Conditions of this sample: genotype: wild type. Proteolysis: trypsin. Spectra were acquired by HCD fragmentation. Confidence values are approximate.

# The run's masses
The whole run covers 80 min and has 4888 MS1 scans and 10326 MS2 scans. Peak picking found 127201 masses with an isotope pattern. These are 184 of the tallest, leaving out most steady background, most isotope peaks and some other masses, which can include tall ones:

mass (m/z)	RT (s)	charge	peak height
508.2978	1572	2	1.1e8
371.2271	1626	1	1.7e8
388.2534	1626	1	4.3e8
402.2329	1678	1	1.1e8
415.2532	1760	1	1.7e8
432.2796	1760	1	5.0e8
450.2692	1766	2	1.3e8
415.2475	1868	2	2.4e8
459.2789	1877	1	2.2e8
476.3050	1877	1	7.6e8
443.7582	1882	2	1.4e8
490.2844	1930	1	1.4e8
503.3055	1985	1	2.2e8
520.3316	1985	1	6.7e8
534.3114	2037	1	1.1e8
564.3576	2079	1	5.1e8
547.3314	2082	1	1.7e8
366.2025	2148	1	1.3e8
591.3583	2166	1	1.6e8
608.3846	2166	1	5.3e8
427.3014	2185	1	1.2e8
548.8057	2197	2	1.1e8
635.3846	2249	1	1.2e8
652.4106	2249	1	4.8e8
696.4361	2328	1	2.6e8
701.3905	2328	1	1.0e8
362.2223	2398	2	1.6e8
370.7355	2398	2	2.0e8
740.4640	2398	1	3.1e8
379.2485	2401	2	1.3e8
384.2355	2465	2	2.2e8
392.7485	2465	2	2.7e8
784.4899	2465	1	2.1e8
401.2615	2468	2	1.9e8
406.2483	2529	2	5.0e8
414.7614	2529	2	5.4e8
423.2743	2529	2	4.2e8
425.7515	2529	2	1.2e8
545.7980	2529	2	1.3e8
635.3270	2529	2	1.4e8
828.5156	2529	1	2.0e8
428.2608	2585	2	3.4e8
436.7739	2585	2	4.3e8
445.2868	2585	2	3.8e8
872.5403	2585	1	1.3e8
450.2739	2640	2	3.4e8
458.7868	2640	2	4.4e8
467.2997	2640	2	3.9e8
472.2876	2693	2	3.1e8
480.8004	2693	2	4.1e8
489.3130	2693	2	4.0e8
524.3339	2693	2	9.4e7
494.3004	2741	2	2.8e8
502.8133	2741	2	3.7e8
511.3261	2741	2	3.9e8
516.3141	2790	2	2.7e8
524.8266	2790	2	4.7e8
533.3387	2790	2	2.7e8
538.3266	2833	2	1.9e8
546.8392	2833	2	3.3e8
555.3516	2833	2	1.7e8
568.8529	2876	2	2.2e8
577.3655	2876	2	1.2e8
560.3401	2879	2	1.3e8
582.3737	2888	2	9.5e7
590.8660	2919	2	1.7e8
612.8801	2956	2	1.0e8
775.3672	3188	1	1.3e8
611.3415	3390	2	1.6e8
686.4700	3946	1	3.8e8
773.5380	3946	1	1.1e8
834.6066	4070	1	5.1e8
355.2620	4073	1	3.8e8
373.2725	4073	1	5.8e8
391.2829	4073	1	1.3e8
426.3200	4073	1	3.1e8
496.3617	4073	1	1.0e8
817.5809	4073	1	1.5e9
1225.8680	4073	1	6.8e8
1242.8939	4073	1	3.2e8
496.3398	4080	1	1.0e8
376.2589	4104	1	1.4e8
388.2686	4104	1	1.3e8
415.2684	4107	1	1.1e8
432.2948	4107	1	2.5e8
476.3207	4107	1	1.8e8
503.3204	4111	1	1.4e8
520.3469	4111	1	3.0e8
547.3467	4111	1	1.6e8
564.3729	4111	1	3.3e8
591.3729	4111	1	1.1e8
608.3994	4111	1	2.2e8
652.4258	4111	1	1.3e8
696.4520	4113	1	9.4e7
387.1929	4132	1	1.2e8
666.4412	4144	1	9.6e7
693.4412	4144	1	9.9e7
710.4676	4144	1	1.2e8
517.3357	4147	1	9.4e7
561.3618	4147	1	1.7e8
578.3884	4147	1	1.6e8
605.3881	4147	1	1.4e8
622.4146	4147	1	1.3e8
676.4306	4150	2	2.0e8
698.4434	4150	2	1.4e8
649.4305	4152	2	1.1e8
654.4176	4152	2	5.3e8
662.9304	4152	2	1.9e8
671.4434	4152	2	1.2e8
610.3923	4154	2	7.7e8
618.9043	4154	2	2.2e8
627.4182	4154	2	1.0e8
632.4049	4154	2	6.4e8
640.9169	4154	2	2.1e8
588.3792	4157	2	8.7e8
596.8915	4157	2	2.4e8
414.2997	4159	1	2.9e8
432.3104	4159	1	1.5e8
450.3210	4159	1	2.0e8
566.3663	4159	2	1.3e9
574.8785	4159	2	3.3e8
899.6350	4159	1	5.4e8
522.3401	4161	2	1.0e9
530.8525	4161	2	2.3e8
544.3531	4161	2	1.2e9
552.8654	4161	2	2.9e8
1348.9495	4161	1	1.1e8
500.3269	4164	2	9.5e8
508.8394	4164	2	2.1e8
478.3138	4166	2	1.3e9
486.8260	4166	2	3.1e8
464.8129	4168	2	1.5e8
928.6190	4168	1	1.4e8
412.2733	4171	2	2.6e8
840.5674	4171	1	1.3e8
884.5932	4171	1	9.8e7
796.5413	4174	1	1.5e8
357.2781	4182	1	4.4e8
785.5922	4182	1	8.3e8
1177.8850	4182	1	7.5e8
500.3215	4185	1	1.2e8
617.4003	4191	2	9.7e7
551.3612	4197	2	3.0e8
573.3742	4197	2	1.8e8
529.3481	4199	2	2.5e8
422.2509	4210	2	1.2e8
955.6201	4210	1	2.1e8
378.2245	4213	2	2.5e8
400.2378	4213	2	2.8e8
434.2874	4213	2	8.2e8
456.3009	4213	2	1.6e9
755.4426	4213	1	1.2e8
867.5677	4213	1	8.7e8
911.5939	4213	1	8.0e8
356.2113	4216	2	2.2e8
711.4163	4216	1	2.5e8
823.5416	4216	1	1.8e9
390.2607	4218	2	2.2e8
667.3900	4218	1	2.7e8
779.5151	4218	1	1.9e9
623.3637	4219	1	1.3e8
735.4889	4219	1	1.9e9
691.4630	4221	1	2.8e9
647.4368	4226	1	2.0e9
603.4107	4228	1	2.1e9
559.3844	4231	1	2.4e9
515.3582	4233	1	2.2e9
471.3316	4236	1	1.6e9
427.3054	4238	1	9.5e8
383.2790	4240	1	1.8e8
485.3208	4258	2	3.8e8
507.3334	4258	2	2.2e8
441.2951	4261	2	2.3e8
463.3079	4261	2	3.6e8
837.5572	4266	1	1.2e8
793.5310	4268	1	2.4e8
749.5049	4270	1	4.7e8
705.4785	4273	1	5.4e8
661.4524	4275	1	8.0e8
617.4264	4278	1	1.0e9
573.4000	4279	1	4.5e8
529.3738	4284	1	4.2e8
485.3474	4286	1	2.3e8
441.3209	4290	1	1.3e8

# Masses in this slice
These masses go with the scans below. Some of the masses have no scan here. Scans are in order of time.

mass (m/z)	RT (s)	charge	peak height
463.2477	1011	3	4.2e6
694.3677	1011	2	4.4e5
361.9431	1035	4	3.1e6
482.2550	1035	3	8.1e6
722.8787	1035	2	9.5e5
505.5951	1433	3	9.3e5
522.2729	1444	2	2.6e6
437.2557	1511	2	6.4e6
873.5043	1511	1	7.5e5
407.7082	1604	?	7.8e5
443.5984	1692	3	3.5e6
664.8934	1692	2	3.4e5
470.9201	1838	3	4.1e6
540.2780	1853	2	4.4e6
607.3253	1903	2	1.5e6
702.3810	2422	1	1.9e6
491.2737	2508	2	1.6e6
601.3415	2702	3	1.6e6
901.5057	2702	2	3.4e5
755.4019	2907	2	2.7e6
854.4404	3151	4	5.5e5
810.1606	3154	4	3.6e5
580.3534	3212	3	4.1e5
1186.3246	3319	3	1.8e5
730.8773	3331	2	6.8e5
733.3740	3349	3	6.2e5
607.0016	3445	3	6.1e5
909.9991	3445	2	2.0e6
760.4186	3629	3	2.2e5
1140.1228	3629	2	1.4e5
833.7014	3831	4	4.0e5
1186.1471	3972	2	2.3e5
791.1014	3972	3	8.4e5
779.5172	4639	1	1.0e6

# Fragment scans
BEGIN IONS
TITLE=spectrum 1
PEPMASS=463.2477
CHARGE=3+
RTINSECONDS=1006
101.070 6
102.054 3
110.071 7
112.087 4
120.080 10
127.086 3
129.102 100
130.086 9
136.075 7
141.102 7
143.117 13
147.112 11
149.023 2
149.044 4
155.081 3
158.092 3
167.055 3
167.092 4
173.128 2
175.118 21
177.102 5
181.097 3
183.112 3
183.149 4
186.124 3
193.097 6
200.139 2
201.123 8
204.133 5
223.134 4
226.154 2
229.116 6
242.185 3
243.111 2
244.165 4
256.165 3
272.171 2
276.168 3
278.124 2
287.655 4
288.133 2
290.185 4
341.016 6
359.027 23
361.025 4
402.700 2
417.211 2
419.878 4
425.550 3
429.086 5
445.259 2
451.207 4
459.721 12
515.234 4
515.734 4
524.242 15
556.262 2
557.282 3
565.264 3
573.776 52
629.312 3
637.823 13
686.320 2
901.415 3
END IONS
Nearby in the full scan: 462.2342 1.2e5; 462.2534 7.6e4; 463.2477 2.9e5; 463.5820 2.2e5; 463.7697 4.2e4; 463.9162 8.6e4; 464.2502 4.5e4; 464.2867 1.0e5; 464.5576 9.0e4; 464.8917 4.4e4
Match: IKVENTEENRR, very strong, 99%
Marked peaks: immonium E at 102.054, immonium R-NH3 at 112.087, y_1-NH3 at 158.092, y_1 at 175.118, y_3 2+ at 223.134, b_2 at 242.185, y_4 2+ at 287.655, y_6 2+ at 402.700, y_10 3+ at 425.550, y_3 at 445.259, y_7-NH3 2+ at 451.207, y_7 2+ at 459.721, y_8-H2O 2+ at 515.234, y_8-NH3 2+ at 515.734, y_8 2+ at 524.242, y_4-NH3 at 557.282, y_9-NH3 2+ at 565.264, y_9 2+ at 573.776, y_10-NH3 2+ at 629.312, y_10 2+ at 637.823, y_5-NH3 at 686.320, y_7-NH3 at 901.415

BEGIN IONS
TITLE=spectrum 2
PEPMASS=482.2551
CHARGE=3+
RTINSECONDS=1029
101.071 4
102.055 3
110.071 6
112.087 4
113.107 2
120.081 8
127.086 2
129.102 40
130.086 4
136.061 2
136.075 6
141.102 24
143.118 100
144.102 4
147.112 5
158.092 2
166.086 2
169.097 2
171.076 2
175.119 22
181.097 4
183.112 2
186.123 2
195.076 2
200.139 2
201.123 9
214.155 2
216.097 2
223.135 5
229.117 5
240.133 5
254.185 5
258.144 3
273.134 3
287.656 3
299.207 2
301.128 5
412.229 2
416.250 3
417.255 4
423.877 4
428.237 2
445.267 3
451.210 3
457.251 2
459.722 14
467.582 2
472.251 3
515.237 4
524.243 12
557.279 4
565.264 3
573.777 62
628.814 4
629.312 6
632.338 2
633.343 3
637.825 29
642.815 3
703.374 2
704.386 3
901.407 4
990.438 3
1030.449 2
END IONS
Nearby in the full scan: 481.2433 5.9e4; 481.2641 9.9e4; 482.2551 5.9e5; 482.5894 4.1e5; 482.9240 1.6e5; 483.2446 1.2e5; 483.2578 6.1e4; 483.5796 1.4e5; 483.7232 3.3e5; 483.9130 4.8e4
Relative to scan 1, this peptide measures about 57.02 Da heavier. The peaks in common include that scan's y_1, y_3, y_3 2+, y_4 2+, y_7 2+, y_8 2+, y_9 2+ and y_10 2+. Moved by the same mass: that scan's b_2 to 299.207.
Match: (+57.02)-IKVENTEENRR, strong, 90%
Marked peaks: immonium E at 102.055, immonium R-NH3 at 112.087, b_2-H2O 2+ at 141.102, a_1 at 143.118, y_1-NH3 at 158.092, y_1 at 175.119, int. VE-CO at 201.123, int. NT at 216.097, y_3 2+ at 223.135, int. VE at 229.117, y_4 2+ at 287.656, b_2 at 299.207, y_3-NH3 at 428.237, y_3 at 445.267, y_7-NH3 2+ at 451.210, y_7 2+ at 459.722, y_8-H2O 2+ at 515.237, y_8 2+ at 524.243, y_4-NH3 at 557.279, y_9-NH3 2+ at 565.264, y_9 2+ at 573.777, y_10-H2O 2+ at 628.814, y_10-NH3 2+ at 629.312, y_10 2+ at 637.825, y_7-NH3 at 901.407, y_8-NH3 at 1030.449

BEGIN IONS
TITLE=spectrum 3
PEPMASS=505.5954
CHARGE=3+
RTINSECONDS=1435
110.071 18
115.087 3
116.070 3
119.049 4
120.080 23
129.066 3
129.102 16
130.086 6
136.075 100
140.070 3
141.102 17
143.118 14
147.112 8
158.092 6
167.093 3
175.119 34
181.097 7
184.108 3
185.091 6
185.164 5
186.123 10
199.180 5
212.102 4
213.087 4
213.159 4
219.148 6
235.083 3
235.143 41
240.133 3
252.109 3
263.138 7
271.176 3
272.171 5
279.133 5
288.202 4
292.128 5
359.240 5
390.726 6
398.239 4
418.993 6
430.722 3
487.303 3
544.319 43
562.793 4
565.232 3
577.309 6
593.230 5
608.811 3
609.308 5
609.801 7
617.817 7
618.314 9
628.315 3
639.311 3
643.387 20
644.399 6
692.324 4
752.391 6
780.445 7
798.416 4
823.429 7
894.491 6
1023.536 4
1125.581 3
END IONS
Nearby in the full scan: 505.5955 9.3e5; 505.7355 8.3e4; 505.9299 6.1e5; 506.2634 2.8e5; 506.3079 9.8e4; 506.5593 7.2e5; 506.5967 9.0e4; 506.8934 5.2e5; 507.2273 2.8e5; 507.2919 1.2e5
Match: VYQTENHVGQAIR, very strong, 99%
Marked peaks: immonium H at 110.071, immonium Y at 136.075, y_1-NH3 at 158.092, y_1 at 175.119, a_2 at 235.143, int. NH at 252.109, b_2 at 263.138, y_2-NH3 at 271.176, y_2 at 288.202, int. YQ at 292.128, y_3 at 359.240, y_7 2+ at 390.726, y_4 at 487.303, y_5 at 544.319, y_10 2+ at 562.793, y_11-H2O 2+ at 617.817, y_11-NH3 2+ at 618.314, y_6 at 643.387, y_7 at 780.445, y_8 at 894.491, y_9 at 1023.536

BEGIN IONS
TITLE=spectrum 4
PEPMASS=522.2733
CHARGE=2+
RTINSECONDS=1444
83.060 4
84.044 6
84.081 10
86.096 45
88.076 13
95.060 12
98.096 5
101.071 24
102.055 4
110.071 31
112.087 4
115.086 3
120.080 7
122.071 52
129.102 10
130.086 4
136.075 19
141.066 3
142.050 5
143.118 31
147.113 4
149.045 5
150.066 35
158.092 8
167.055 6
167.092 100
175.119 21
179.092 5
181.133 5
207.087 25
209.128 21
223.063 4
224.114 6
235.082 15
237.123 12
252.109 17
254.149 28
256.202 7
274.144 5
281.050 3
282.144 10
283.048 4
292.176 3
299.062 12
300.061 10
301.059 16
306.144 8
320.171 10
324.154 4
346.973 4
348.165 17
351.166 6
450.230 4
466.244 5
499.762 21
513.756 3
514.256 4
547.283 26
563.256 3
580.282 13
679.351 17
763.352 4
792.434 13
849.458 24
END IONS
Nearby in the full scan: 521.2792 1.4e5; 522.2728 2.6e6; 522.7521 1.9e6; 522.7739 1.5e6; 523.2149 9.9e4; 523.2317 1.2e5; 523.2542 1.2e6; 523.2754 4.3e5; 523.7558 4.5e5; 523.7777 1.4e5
Match: (+57.02)-HGLVNAGYR, moderate, 70%; alternatively H(+57.02)GLVNAGYR, very weak, 20%
The fragments leave the site open.
Marked peaks, assuming the first: immonium L/I at 86.096, immonium H at 110.071, immonium R-NH3 at 112.087, immonium Y at 136.075, y_1-NH3 at 158.092, a_1 at 167.092, y_1 at 175.119, a_2 at 224.114, b_2 at 252.109, y_2-H2O at 320.171, y_4 at 466.244, parent-NH3 2+ at 513.756, parent-NH3 2+ isotope at 514.256, y_5-NH3 at 563.256, y_5 at 580.282, y_6 at 679.351, y_7 at 792.434, y_8 at 849.458

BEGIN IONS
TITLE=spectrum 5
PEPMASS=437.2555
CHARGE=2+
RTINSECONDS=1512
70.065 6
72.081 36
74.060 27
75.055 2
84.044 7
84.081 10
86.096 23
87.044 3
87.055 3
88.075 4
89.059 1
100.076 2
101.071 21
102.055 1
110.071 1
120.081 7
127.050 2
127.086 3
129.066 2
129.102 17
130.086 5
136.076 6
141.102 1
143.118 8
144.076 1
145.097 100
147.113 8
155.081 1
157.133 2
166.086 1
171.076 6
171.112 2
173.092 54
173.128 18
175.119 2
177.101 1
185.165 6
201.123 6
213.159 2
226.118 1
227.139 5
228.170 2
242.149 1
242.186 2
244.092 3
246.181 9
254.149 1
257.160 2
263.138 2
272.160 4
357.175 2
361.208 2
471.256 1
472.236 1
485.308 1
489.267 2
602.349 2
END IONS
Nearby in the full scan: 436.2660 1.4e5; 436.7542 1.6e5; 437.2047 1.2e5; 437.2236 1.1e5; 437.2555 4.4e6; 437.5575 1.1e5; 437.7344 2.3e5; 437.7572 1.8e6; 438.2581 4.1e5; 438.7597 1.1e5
Match: TAVLQDVK, very strong, 99%
Marked peaks: immonium V at 72.081, a_1 at 74.060, immonium Q-NH3 at 84.044, immonium K-NH3 at 84.081, immonium L/I at 86.096, immonium Q at 101.071, y_1-H2O at 129.102, y_1-NH3 at 130.086, int. AV-CO at 143.118, a_2 at 145.097, y_1 at 147.113, b_2-H2O at 155.081, int. AV at 171.112, b_2 at 173.092, int. VL-CO at 185.165, int. VL at 213.159, y_2-H2O at 228.170, int. LQ at 242.149, int. QD at 244.092, y_2 at 246.181, b_3-H2O at 254.149, b_3 at 272.160, int. LQD at 357.175, y_3 at 361.208, y_4-H2O at 471.256, y_4-NH3 at 472.236, y_4 at 489.267, y_5 at 602.349

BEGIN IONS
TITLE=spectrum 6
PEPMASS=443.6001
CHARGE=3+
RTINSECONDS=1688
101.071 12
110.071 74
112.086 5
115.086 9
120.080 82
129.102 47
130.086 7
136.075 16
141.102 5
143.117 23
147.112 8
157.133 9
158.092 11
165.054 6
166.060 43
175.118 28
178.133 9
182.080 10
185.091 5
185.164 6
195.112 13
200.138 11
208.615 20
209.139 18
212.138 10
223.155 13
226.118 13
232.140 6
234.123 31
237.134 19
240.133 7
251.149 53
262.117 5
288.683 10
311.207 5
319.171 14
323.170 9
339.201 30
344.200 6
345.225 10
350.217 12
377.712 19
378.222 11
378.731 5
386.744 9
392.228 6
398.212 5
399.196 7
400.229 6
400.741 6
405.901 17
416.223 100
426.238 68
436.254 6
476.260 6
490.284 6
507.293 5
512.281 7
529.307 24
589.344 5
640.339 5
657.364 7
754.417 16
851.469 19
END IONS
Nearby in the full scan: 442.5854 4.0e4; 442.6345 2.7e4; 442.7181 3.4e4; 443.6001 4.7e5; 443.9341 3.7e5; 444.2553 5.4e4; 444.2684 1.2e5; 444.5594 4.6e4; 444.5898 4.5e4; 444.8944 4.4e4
Match: IHVKPPQLPSGR, very strong, 99%
Marked peaks: immonium Q at 101.071, immonium H at 110.071, immonium R-NH3 at 112.086, y_1-NH3 at 158.092, y_1 at 175.118, int. PS at 185.091, int. PP at 195.112, y_4 2+ at 208.615, int. HV-CO at 209.139, a_2 at 223.155, int. PQ at 226.118, y_2 at 232.140, int. HV at 237.134, b_2 at 251.149, y_3 at 319.171, int. PPQ at 323.170, int. PQL at 339.201, b_3 at 350.217, y_7 2+ at 377.712, b_7-NH3 2+ at 392.228, y_4-H2O at 398.212, y_4-NH3 at 399.196, b_7 2+ at 400.741, y_11 3+ at 405.901, y_4 at 416.223, y_8 2+ at 426.238, int. PPQL at 436.254, y_9 2+ at 490.284, y_5-NH3 at 512.281, y_5 at 529.307, y_6-NH3 at 640.339, y_6 at 657.364, y_7 at 754.417, y_8 at 851.469

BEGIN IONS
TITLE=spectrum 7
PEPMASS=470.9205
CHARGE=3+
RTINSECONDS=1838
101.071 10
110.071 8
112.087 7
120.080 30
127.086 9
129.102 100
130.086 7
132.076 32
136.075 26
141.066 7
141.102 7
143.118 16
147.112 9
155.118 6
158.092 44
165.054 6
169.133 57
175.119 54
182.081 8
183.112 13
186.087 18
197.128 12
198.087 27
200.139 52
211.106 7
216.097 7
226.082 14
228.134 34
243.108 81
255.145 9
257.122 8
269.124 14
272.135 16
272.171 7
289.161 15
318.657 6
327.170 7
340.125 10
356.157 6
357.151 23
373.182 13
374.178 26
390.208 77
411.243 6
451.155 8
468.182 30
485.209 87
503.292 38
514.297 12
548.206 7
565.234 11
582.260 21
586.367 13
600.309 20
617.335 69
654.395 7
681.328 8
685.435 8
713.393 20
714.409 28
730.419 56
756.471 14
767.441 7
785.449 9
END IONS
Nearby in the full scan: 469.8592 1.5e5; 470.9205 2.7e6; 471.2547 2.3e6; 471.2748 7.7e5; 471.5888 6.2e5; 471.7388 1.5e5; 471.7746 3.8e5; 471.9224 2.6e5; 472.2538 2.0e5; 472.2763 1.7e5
Match: (+57.02)-GQNQPVLNITNR, moderate, 65%
Marked peaks: immonium Q at 101.071, immonium R-NH3 at 112.087, y_1-NH3 at 158.092, int. PV-CO at 169.133, y_1 at 175.119, int. PV at 197.128, int. TN-H2O at 198.087, int. LN-CO at 200.139, int. TN at 216.097, b_2-NH3 at 226.082, int. LN at 228.134, b_2 at 243.108, y_2-NH3 at 272.135, y_2 at 289.161, b_3-NH3 at 340.125, b_3 at 357.151, y_3-NH3 at 373.182, y_3 at 390.208, b_4-NH3 at 468.182, b_4 at 485.209, y_4 at 503.292, b_5-NH3 at 565.234, b_5 at 582.260, y_5-NH3 at 600.309, y_5 at 617.335, b_6 at 681.328, y_6-NH3 at 713.393, y_6 at 730.419

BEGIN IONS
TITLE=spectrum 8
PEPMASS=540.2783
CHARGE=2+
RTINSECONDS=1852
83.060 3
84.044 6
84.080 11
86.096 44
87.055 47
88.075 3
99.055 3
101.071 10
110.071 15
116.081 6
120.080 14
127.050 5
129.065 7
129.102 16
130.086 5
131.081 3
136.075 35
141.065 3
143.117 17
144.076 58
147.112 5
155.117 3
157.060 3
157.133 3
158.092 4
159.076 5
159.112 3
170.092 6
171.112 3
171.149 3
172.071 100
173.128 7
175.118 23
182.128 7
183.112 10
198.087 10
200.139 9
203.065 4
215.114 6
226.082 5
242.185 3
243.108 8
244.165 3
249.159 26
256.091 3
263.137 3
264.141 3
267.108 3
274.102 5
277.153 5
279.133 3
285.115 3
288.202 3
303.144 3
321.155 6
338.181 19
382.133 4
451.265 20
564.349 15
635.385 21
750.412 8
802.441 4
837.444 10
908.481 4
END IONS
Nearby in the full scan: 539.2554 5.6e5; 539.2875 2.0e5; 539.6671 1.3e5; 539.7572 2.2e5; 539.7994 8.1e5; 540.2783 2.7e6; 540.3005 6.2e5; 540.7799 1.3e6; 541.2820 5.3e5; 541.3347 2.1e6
Match: (+57.02)-GGASDALLYR, moderate, 70%
Marked peaks: immonium L/I at 86.096, a_1 at 87.055, int. GA-CO at 101.071, int. GA at 129.065, int. AS-CO at 131.081, immonium Y at 136.075, int. AS-H2O at 141.065, a_2 at 144.076, y_1-NH3 at 158.092, int. AS at 159.076, b_2 at 172.071, y_1 at 175.118, int. SD at 203.065, a_3 at 215.114, b_3 at 243.108, int. LY-CO at 249.159, int. ASD-H2O at 256.091, int. ASD at 274.102, int. LY at 277.153, y_2-NH3 at 321.155, y_2 at 338.181, y_3 at 451.265, y_4 at 564.349, y_5 at 635.385, y_6 at 750.412, y_7 at 837.444, y_8 at 908.481

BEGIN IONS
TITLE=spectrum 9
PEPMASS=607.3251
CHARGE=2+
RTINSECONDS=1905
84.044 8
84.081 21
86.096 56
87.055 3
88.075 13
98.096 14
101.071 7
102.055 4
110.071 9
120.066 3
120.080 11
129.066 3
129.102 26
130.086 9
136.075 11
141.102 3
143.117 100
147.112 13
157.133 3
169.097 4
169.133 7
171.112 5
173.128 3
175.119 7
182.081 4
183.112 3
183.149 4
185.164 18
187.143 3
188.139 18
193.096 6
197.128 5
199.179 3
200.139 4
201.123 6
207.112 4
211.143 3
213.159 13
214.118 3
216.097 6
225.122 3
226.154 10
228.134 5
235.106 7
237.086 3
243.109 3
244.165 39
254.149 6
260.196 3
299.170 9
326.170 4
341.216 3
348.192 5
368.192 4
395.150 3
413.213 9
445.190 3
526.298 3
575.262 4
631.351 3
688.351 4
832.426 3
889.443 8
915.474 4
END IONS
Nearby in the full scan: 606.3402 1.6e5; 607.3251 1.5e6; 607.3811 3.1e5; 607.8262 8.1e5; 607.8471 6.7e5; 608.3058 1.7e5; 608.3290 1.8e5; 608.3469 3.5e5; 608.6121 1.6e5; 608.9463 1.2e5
Match: (+57.02)-IQNILSEDPK, strong, 90%
Marked peaks: immonium E-H2O at 84.044, immonium K-NH3 at 84.081, immonium L/I at 86.096, immonium N at 87.055, immonium Q at 101.071, immonium E at 102.055, y_1-H2O at 129.102, y_1-NH3 at 130.086, a_1 at 143.117, y_1 at 147.112, b_1 at 171.112, int. LS-CO at 173.128, int. LS-H2O at 183.112, int. NI-CO at 200.139, int. LS at 201.123, y_2-H2O at 226.154, int. NI at 228.134, int. QN at 243.109, y_2 at 244.165, b_2 at 299.170, int. NIL at 341.216, b_3 at 413.213, int. LSED at 445.190, b_4 at 526.298, y_5 at 575.262, y_6 at 688.351, y_8 at 915.474

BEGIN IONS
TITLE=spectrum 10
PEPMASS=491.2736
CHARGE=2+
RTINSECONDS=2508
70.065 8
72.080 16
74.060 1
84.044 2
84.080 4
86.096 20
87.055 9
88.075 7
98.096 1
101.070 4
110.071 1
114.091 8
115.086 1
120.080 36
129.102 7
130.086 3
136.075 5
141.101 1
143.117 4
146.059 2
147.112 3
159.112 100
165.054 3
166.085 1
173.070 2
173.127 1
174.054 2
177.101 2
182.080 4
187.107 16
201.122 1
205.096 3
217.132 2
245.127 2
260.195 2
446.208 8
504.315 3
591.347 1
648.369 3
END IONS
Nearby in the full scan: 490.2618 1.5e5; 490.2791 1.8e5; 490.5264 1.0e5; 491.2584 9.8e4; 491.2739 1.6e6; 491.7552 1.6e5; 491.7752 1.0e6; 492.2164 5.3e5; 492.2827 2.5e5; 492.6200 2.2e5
Match: SVFGSPFLK, strong, 90%
Marked peaks: immonium P at 70.065, immonium V at 72.080, immonium K-NH3 at 84.080, immonium L/I at 86.096, immonium F at 120.080, y_1-H2O at 129.102, y_1-NH3 at 130.086, y_1 at 147.112, a_2 at 159.112, int. FG-CO at 177.101, b_2 at 187.107, int. FG at 205.096, int. PF-CO at 217.132, int. PF at 245.127, y_2 at 260.195, y_4 at 504.315, y_5 at 591.347, y_6 at 648.369

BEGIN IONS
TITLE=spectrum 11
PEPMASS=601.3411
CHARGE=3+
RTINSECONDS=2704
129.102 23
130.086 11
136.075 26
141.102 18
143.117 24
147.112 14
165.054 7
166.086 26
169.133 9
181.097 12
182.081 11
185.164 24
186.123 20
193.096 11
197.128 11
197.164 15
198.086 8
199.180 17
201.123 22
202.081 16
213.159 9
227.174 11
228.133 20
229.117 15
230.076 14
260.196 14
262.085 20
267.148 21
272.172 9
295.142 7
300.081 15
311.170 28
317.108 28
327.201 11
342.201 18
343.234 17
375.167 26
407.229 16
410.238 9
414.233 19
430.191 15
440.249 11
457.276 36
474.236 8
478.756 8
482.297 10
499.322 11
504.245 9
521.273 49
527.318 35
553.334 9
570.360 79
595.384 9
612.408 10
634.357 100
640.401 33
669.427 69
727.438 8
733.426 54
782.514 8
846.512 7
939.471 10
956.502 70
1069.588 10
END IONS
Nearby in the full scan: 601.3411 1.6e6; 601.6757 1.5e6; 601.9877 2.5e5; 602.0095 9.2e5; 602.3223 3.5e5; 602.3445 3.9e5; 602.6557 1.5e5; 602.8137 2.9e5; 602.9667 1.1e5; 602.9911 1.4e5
Match: (+57.02)-KLDILSNDLVINM(+15.99)LK, strong, 85%
Marked peaks: y_1-H2O at 129.102, y_1-NH3 at 130.086, b_2-H2O 2+ at 141.102, y_1 at 147.112, b_1 at 186.123, y_2 at 260.196, int. SND at 317.108, int. VIN at 327.201, int. LDI at 342.201, y_3-CH4SO at 343.234, int. INM(+15.99) at 375.167, y_3 at 407.229, b_3 at 414.233, int. LSND at 430.191, y_4-CH4SO at 457.276, int. VINM(+15.99) at 474.236, b_8 2+ at 478.756, a_4 at 499.322, y_4-NH3 at 504.245, y_4 at 521.273, b_4 at 527.318, y_5-CH4SO at 570.360, a_5 at 612.408, y_5 at 634.357, b_5 at 640.401, y_6-CH4SO at 669.427, b_6 at 727.438, y_6 at 733.426, y_7-CH4SO at 782.514, y_7 at 846.512, b_8-NH3 at 939.471, b_8 at 956.502, b_9 at 1069.588

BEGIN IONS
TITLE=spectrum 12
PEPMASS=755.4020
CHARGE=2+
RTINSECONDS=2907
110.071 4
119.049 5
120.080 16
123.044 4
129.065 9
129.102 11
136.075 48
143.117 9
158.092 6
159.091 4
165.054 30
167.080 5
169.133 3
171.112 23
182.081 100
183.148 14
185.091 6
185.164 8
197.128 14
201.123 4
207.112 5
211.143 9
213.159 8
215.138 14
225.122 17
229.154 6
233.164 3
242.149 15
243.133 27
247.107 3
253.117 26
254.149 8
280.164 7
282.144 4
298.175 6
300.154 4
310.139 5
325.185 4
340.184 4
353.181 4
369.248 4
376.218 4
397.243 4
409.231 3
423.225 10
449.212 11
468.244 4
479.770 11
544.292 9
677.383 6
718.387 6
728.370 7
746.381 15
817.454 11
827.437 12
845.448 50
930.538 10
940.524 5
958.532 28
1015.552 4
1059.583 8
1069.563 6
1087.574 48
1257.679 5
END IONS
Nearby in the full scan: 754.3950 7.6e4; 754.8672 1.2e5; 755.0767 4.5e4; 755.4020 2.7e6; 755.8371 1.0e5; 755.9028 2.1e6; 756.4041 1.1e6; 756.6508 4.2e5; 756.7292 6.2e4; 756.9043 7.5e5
Match: EYRPSLVLELGAY, very strong, 99%
Marked peaks: int. GA at 129.065, immonium Y at 136.075, int. LG-CO at 143.117, int. PS-H2O at 167.080, int. LG at 171.112, y_1 at 182.081, int. PS at 185.091, int. LV-CO at 185.164, int. SL at 201.123, int. LV at 213.159, int. LE-CO at 215.138, int. LE-H2O at 225.122, int. LGA at 242.149, int. LE at 243.133, y_2 at 253.117, int. PSL-H2O at 280.164, int. ELG-H2O at 282.144, int. PSL at 298.175, int. ELG at 300.154, y_3 at 310.139, int. PSLV at 397.243, y_4 at 423.225, b_3 at 449.212, b_8 2+ at 479.770, b_9 2+ at 544.292, a_6 at 718.387, b_6-H2O at 728.370, b_6 at 746.381, a_7 at 817.454, b_7-H2O at 827.437, b_7 at 845.448, a_8 at 930.538, b_8-H2O at 940.524, b_8 at 958.532, a_9 at 1059.583, b_9-H2O at 1069.563, b_9 at 1087.574, b_11 at 1257.679

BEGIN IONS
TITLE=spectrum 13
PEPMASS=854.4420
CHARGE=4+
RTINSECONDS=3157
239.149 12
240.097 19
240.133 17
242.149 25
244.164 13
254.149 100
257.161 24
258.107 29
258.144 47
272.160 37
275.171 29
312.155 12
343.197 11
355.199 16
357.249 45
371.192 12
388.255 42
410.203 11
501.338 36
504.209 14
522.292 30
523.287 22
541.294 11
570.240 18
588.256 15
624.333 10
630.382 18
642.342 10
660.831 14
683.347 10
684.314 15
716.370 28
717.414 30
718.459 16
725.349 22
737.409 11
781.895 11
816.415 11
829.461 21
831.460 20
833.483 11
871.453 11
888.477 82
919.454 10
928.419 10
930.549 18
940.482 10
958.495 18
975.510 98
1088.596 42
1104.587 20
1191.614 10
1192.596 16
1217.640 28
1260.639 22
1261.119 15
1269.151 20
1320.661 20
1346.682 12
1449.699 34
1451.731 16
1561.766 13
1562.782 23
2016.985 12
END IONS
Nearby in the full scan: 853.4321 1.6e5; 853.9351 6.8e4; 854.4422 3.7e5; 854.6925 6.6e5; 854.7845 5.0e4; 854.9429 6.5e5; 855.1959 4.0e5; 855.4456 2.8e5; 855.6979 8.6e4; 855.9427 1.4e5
Match: LTGLTSSIPDMILGH(+57.02)LFSQEELSGNSELIQK, very weak, 15%; alternatively LTGLTSSIPDM(+57.02)ILGHLFSQEELSGNSELIQK, very weak, 5%; alternatively (+57.02)-LTGLTSSIPDMILGHLFSQEELSGNSELIQK, very weak, 5%
The fragments leave the site open.
Marked peaks, assuming the first: int. QE-H2O at 240.097, int. IQ at 242.149, a_3 at 244.164, b_3-H2O at 254.149, y_2-H2O at 257.161, int. QE at 258.107, y_2-NH3 at 258.144, b_3 at 272.160, y_2 at 275.171, y_3 at 388.255, y_4 at 501.338, y_5 at 630.382, b_7-H2O at 642.342, y_6 at 717.414, y_7 at 831.460, y_8-NH3 at 871.453, y_8 at 888.477, y_9 at 975.510, y_10 at 1088.596, y_11 at 1217.640, y_12 at 1346.682, y_14 at 1561.766, y_14 isotope at 1562.782

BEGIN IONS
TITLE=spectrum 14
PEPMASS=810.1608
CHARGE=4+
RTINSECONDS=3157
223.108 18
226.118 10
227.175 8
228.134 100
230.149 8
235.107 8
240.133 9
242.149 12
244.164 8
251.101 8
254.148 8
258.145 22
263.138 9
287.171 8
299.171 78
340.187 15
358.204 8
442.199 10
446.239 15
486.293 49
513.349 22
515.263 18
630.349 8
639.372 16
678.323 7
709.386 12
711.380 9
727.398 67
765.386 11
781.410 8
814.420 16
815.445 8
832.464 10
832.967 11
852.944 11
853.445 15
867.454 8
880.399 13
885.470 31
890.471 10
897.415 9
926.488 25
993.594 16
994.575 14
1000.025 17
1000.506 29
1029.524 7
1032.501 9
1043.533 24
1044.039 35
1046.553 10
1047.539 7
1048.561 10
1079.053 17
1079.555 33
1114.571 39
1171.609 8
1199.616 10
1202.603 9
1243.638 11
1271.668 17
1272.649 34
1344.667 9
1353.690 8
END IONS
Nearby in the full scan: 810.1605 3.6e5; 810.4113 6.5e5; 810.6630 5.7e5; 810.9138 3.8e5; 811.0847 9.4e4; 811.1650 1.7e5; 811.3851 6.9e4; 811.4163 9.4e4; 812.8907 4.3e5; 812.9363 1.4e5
Match: (+57.02)-IGAFSYGSGLAASFFSFRVSKDASPGSPLEK, moderate, 75%
Marked peaks: int. SY-CO at 223.108, b_2 at 228.134, int. FS at 235.107, int. GLA at 242.149, int. SY at 251.101, y_2-H2O at 258.145, y_5 2+ at 287.171, b_3 at 299.171, int. PLE at 340.187, b_4 at 446.239, y_4 at 486.293, b_5-H2O at 515.263, y_6 at 630.349, b_6-H2O at 678.323, y_7-H2O at 709.386, y_7 at 727.398, y_8 at 814.420, y_16 2+ at 852.944, y_16 2+ isotope at 853.445, y_9-H2O at 867.454, y_9 at 885.470, b_9 at 897.415, y_17 2+ at 926.488, y_18 2+ at 1000.025, y_10 at 1000.506, y_19 2+ at 1043.533, y_19 2+ isotope at 1044.039, y_20 2+ at 1079.053, y_20 2+ isotope at 1079.555, y_21 2+ at 1114.571, y_23 2+ at 1199.616, y_25 2+ at 1271.668, y_26-NH3 2+ at 1344.667

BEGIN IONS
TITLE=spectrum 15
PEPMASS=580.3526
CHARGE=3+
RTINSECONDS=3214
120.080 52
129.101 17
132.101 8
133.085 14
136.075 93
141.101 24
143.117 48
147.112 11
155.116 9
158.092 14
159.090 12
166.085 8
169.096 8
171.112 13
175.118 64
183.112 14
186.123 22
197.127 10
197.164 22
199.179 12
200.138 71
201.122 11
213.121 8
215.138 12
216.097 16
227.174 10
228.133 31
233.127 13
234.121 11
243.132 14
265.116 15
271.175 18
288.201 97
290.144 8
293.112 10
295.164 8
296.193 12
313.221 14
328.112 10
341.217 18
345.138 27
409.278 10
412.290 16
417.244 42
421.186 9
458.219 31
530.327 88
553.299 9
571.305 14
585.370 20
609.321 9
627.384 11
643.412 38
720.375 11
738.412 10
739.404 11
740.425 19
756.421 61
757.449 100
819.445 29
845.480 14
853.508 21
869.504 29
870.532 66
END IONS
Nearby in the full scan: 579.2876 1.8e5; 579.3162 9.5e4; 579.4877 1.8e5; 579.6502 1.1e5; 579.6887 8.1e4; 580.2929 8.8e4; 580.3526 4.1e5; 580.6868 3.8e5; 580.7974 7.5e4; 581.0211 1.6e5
Match: (+57.02)-KIISQEILNLIELR, strong, 90%
Marked peaks: b_2-H2O 2+ at 141.101, y_1-NH3 at 158.092, y_1 at 175.118, int. IS-H2O at 183.112, b_1 at 186.123, int. II-CO at 199.179, int. LN-CO at 200.138, int. IS at 201.122, int. EI-CO at 215.138, int. SQ at 216.097, int. II at 227.174, int. LN at 228.133, int. EI at 243.132, y_2-NH3 at 271.175, y_2 at 288.201, int. ILN at 341.217, int. SQE at 345.138, b_3 at 412.290, y_3 at 417.244, int. ISQE at 458.219, y_4 at 530.327, b_5 at 627.384, y_5 at 643.412, b_6-H2O at 738.412, y_6-NH3 at 740.425, b_6 at 756.421, y_6 at 757.449, y_7-NH3 at 853.508, b_7 at 869.504, y_7 at 870.532

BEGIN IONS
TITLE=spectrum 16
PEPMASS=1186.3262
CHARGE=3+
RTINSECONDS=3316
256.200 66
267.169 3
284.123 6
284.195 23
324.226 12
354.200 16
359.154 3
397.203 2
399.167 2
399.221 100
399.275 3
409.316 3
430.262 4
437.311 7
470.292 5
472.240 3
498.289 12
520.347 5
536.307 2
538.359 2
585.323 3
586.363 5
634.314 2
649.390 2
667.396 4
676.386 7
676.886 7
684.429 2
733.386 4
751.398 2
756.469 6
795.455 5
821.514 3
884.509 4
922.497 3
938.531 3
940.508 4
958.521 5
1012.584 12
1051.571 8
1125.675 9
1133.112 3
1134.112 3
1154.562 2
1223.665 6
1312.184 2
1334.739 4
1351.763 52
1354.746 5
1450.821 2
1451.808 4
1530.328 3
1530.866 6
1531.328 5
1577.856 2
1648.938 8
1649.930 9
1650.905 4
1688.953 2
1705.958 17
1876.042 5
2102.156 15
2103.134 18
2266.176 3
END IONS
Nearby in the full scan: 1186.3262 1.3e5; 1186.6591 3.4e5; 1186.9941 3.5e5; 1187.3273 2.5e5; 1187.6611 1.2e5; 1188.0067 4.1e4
Match: (+57.02)-LLDVPILLTEQYPEGLGPTVPELGAQGIRPVSK, moderate, 65%
Marked peaks: a_2 at 256.200, int. PEG at 284.123, b_2 at 284.195, int. PIL at 324.226, int. TEQ at 359.154, int. PEGL at 397.203, b_3 at 399.221, y_4 at 430.262, int. PILL at 437.311, a_4 at 470.292, int. LTEQ at 472.240, b_4 at 498.289, int. PILLT at 538.359, y_5 at 586.363, int. PILLTE at 667.396, y_13 2+ at 676.386, y_13 2+ isotope at 676.886, y_7 at 756.469, b_7 at 821.514, y_19 2+ at 938.531, y_10 at 1012.584, y_21 2+ at 1051.571, y_11 at 1125.675, y_22 2+ at 1133.112, y_25 2+ at 1312.184, y_13-NH3 at 1334.739, y_13 at 1351.763, y_14 at 1450.821, y_29 2+ at 1530.328, y_16 at 1648.938, y_16 isotope at 1649.930, y_17 at 1705.958, y_19 at 1876.042, y_21 at 2102.156

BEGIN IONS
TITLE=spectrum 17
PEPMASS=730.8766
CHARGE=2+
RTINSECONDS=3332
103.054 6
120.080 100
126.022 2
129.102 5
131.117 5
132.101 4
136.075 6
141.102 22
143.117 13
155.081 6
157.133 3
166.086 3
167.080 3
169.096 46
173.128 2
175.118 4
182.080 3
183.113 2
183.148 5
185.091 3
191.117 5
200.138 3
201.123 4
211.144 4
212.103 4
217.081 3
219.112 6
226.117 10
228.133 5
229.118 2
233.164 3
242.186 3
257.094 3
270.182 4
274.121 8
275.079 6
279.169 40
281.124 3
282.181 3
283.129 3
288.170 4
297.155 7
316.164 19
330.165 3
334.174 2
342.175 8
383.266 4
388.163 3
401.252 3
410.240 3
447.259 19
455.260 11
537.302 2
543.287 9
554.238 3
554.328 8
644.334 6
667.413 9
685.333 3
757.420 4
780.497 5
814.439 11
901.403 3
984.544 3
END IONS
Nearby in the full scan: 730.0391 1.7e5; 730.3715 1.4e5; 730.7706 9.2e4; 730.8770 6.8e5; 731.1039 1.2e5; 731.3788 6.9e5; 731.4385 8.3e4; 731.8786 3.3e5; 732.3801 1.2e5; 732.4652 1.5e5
Match: LC(+57.02)NPSLSELPAFL, very strong, 99%
Marked peaks: immonium F at 120.080, y_1 at 132.101, b_2 at 274.121, y_2 at 279.169, int. LPA at 282.181, int. PAF at 316.164, int. LSE at 330.165, b_3 at 388.163, y_4 at 447.259, b_5-H2O at 554.238, b_6 at 685.333, b_8 at 901.403

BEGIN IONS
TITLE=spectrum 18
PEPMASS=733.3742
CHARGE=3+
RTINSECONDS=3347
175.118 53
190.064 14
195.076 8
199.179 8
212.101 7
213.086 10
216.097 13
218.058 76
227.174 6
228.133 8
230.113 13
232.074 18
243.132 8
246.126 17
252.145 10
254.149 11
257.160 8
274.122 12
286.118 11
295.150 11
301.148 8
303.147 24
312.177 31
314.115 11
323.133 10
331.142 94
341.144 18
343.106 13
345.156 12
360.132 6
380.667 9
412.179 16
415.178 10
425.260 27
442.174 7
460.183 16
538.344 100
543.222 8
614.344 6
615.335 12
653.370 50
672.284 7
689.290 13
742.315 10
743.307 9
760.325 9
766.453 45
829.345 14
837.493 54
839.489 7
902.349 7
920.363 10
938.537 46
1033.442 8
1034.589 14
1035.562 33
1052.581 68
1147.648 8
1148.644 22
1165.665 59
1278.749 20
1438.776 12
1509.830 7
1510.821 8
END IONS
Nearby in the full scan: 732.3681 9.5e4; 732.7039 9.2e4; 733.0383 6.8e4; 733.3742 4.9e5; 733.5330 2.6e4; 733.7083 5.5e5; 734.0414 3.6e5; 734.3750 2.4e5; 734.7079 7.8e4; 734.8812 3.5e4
Match: C(+57.02)GIETQAC(+57.02)ILNTALDLLHR, very strong, 99%
Marked peaks: y_1 at 175.118, a_2 at 190.064, int. IL-CO at 199.179, int. TQ-H2O at 212.101, int. NT at 216.097, b_2 at 218.058, int. IL at 227.174, int. LN at 228.133, int. TQ at 230.113, int. AC(+57.02) at 232.074, int. IE at 243.132, int. C(+57.02)I-CO at 246.126, int. C(+57.02)I at 274.122, y_2-NH3 at 295.150, int. TQA at 301.148, a_3 at 303.147, y_2 at 312.177, b_3 at 331.142, int. AC(+57.02)I at 345.156, int. QAC(+57.02) at 360.132, y_3 at 425.260, b_4-H2O at 442.174, b_4 at 460.183, y_4 at 538.344, b_5-H2O at 543.222, y_5 at 653.370, b_6 at 689.290, b_7-H2O at 742.315, b_7-NH3 at 743.307, b_7 at 760.325, y_6 at 766.453, y_7 at 837.493, b_8-H2O at 902.349, b_8 at 920.363, y_8 at 938.537, b_9 at 1033.442, y_9-NH3 at 1035.562, y_9 at 1052.581, y_10-H2O at 1147.648, y_10-NH3 at 1148.644, y_10 at 1165.665, y_11 at 1278.749, y_12 at 1438.776

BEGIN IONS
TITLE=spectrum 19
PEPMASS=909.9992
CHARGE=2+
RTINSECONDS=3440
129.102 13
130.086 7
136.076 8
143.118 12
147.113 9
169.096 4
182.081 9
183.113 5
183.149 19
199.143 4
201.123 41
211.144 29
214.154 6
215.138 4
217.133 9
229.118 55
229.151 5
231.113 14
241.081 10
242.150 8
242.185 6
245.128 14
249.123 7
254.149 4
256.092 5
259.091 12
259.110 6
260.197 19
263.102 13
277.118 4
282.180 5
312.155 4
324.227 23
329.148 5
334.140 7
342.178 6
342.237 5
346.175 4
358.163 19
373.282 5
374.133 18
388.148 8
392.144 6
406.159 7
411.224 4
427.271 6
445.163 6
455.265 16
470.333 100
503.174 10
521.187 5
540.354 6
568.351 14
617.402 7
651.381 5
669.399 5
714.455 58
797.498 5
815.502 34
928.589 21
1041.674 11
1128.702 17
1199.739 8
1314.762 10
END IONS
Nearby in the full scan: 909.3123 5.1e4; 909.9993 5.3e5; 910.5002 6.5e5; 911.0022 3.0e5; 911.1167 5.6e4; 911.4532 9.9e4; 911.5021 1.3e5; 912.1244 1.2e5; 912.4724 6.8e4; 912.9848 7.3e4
Match: VEEFDASLLTPFPLLK, very strong, 99%
Marked peaks: y_1-H2O at 129.102, y_1-NH3 at 130.086, y_1 at 147.113, int. PL-CO at 183.149, a_2 at 201.123, int. PL at 211.144, int. LT at 215.138, int. PF-CO at 217.133, b_2 at 229.118, int. EE-H2O at 241.081, y_2-H2O at 242.185, int. PF at 245.128, int. EF-CO at 249.123, int. EE at 259.091, int. EF-H2O at 259.110, y_2 at 260.197, int. FD at 263.102, int. EF at 277.118, int. PLL at 324.227, int. FDA at 334.140, int. TPF at 346.175, b_3 at 358.163, y_3 at 373.282, int. EFD-H2O at 374.133, int. EEF-H2O at 388.148, int. EFD at 392.144, int. EEF at 406.159, int. PFPL at 455.265, y_4 at 470.333, int. EEFD at 521.187, int. PFPLL at 568.351, y_5 at 617.402, y_6 at 714.455, y_7-H2O at 797.498, y_7 at 815.502, y_8 at 928.589, y_9 at 1041.674, y_10 at 1128.702, y_11 at 1199.739, y_12 at 1314.762

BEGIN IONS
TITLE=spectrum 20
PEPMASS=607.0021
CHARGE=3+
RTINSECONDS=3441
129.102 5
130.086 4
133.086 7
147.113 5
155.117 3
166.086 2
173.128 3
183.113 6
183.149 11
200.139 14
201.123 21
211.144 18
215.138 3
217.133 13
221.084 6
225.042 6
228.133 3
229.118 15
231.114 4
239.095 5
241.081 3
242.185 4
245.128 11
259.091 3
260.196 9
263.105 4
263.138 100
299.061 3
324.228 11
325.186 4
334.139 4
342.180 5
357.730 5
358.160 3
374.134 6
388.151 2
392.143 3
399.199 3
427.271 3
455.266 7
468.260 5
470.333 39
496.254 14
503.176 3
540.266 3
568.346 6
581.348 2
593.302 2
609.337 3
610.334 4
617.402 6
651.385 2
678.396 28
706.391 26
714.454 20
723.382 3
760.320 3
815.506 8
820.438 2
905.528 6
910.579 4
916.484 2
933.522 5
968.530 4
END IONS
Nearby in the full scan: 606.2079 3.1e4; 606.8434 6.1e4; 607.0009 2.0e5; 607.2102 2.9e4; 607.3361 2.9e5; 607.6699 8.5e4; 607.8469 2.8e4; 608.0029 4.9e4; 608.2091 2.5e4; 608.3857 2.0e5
The same neutral mass as scan 19, in a different charge state and at about the same time. The peaks in common include that scan's b_2, b_3, y_1, y_2, y_4, y_5, y_6 and y_7.
Match: VEEFDASLLTPFPLLK, very strong, 99%
Marked peaks: y_1-H2O at 129.102, y_1-NH3 at 130.086, y_1 at 147.113, a_2 at 201.123, b_2 at 229.118, y_2-H2O at 242.185, y_2 at 260.196, int. PLL at 324.228, int. FDA at 334.139, int. PFP at 342.180, y_6 2+ at 357.730, b_3 at 358.160, int. EFD-H2O at 374.134, int. EFD at 392.143, int. PFPL at 455.266, y_4 at 470.333, int. PFPLL at 568.346, y_5 at 617.402, y_6 at 714.454, b_7-H2O at 760.320, y_7 at 815.506, y_8-H2O at 910.579

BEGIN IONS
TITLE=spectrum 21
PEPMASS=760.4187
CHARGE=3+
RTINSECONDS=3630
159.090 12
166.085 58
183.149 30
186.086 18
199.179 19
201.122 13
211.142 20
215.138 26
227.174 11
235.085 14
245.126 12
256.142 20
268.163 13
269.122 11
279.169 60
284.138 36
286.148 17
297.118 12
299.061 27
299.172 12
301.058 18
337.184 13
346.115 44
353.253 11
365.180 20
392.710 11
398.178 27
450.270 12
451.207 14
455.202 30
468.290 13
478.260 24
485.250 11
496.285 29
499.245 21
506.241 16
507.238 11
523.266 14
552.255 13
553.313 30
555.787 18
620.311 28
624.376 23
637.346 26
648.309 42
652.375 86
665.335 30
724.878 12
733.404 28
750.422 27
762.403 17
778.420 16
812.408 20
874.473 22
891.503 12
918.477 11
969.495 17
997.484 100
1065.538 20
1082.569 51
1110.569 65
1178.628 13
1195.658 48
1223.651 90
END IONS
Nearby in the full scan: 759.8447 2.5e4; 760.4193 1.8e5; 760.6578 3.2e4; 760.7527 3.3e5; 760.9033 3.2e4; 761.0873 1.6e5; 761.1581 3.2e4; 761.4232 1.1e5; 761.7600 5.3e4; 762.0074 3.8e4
Match: REPIGVC(+57.02)GQIIPWNGPLIIF, very strong, 99%
Marked peaks: immonium W at 159.090, y_1 at 166.085, int. PIG at 268.163, b_2-NH3 at 269.122, y_2 at 279.169, b_2 at 286.148, int. GQI at 299.172, int. C(+57.02)GQ at 346.115, int. PWN at 398.178, int. PWNG at 455.202, a_4 at 468.290, b_4 at 496.285, b_9 2+ at 499.245, int. PWNGP at 552.255, b_10 2+ at 555.787, a_6 at 624.376, b_6 at 652.375, int. PWNGPL at 665.335, b_7 at 812.408, a_9 at 969.495, b_9 at 997.484, a_10 at 1082.569, b_10 at 1110.569, a_11 at 1195.658, b_11 at 1223.651

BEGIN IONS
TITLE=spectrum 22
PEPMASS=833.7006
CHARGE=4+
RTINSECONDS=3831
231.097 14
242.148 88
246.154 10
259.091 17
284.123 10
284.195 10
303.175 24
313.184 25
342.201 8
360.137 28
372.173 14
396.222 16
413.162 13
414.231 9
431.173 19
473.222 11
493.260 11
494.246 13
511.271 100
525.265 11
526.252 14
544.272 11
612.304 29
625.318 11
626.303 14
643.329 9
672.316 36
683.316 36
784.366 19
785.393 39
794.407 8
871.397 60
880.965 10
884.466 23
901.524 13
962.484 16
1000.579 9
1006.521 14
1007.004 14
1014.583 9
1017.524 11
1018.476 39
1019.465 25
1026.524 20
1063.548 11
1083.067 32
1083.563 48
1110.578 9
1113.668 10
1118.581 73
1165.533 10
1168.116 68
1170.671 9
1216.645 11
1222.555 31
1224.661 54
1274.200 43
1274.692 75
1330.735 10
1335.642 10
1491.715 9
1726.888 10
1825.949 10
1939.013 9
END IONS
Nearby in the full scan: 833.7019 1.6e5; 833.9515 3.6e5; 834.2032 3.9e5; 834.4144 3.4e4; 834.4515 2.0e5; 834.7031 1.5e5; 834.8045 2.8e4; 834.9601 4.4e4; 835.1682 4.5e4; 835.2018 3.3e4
Match: (+57.02)-LAATEEIVIVAIQYRLGVLGFFSTGDQHAR, moderate, 75%
Marked peaks: int. TE at 231.097, b_2 at 242.148, y_2 at 246.154, int. EE at 259.091, int. IVA at 284.195, b_3 at 313.184, int. EIV at 342.201, int. TEE at 360.137, int. EEI at 372.173, b_4-H2O at 396.222, b_4 at 414.231, int. ATEE at 431.173, int. TEEI at 473.222, y_4-H2O at 493.260, y_4-NH3 at 494.246, y_4 at 511.271, b_5-H2O at 525.265, y_5 at 626.303, b_6 at 672.316, y_6 at 683.316, y_7 at 784.366, b_7 at 785.393, y_15-NH3 2+ at 794.407, y_8 at 871.397, y_16 2+ at 880.965, b_8 at 884.466, y_17 2+ at 962.484, y_18-H2O 2+ at 1017.524, y_9 at 1018.476, y_18 2+ at 1026.524, y_19 2+ at 1083.067, y_19 2+ isotope at 1083.563, y_20 2+ at 1118.581, y_10 at 1165.533, y_21 2+ at 1168.116, y_11 at 1222.555, y_22 2+ at 1224.661, y_23 2+ at 1274.200, b_23 2+ at 1274.692, y_24 2+ at 1330.735, y_12 at 1335.642, y_14 at 1491.715

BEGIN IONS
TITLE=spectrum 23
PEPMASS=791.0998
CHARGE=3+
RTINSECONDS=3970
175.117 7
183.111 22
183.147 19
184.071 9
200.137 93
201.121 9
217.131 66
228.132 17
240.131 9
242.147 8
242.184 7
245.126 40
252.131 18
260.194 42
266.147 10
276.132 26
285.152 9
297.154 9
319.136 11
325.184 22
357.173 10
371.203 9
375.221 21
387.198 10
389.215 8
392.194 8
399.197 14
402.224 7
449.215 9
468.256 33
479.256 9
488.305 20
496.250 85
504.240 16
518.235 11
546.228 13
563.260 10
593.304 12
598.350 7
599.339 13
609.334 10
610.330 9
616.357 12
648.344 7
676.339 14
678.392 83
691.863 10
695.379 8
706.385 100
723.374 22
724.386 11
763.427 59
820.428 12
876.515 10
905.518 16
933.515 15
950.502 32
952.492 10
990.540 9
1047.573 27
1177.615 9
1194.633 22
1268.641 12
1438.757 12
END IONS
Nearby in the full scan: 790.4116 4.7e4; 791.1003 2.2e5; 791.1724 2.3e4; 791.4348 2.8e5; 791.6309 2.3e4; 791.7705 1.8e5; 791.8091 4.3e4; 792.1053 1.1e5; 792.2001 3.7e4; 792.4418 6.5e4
Match: NLPPGPFPIPFFGNIFQLDLK, very strong, 99%
Marked peaks: a_2 at 200.137, b_2 at 228.132, y_2-H2O at 242.184, int. PPG at 252.131, y_2 at 260.194, int. GNI at 285.152, int. FGN at 319.136, b_3 at 325.184, int. QLD at 357.173, y_3 at 375.221, int. IFQ at 389.215, int. PFF at 392.194, int. PGPF at 399.197, int. PFFG at 449.215, b_5 at 479.256, y_4 at 488.305, int. PPGPF at 496.250, int. FQLD at 504.240, int. PFFGN at 563.260, int. PPGPFP at 593.304, y_5-H2O at 598.350, y_5-NH3 at 599.339, int. PGPFPI at 609.334, y_5 at 616.357, int. PFFGNI at 676.339, a_7 at 695.379, b_7 at 723.374, y_6 at 763.427, b_8 at 820.428, y_7 at 876.515, a_9 at 905.518, b_9 at 933.515, y_9 at 1047.573, y_10-NH3 at 1177.615, y_10 at 1194.633, y_12 at 1438.757

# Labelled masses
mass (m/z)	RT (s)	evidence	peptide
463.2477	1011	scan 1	IKVENTEENRR
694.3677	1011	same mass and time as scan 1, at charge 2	IKVENTEENRR
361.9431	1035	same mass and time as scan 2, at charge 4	(+57.02)-IKVENTEENRR
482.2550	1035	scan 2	(+57.02)-IKVENTEENRR
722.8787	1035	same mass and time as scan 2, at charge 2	(+57.02)-IKVENTEENRR
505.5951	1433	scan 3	VYQTENHVGQAIR
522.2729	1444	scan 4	(+57.02)-HGLVNAGYR (site uncertain)
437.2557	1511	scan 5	TAVLQDVK
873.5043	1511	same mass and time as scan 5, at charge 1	TAVLQDVK
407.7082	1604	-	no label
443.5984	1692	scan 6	IHVKPPQLPSGR
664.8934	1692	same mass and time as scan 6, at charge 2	IHVKPPQLPSGR
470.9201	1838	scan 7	(+57.02)-GQNQPVLNITNR (uncertain)
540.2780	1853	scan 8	(+57.02)-GGASDALLYR (uncertain)
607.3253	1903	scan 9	(+57.02)-IQNILSEDPK
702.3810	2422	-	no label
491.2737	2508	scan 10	SVFGSPFLK
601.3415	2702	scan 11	(+57.02)-KLDILSNDLVINM(+15.99)LK
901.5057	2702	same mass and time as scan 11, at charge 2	(+57.02)-KLDILSNDLVINM(+15.99)LK
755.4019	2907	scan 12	EYRPSLVLELGAY
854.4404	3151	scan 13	LTGLTSSIPDMILGH(+57.02)LFSQEELSGNSELIQK (only a guess)
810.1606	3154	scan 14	(+57.02)-IGAFSYGSGLAASFFSFRVSKDASPGSPLEK (uncertain)
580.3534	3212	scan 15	(+57.02)-KIISQEILNLIELR
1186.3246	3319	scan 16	(+57.02)-LLDVPILLTEQYPEGLGPTVPELGAQGIRPVSK (uncertain)
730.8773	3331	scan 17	LC(+57.02)NPSLSELPAFL
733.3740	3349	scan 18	C(+57.02)GIETQAC(+57.02)ILNTALDLLHR
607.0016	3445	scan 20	VEEFDASLLTPFPLLK
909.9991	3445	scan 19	VEEFDASLLTPFPLLK
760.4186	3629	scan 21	REPIGVC(+57.02)GQIIPWNGPLIIF
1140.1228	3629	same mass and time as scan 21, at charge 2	REPIGVC(+57.02)GQIIPWNGPLIIF
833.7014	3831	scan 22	(+57.02)-LAATEEIVIVAIQYRLGVLGFFSTGDQHAR (uncertain)
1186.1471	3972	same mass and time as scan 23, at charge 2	NLPPGPFPIPFFGNIFQLDLK
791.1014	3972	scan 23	NLPPGPFPIPFFGNIFQLDLK
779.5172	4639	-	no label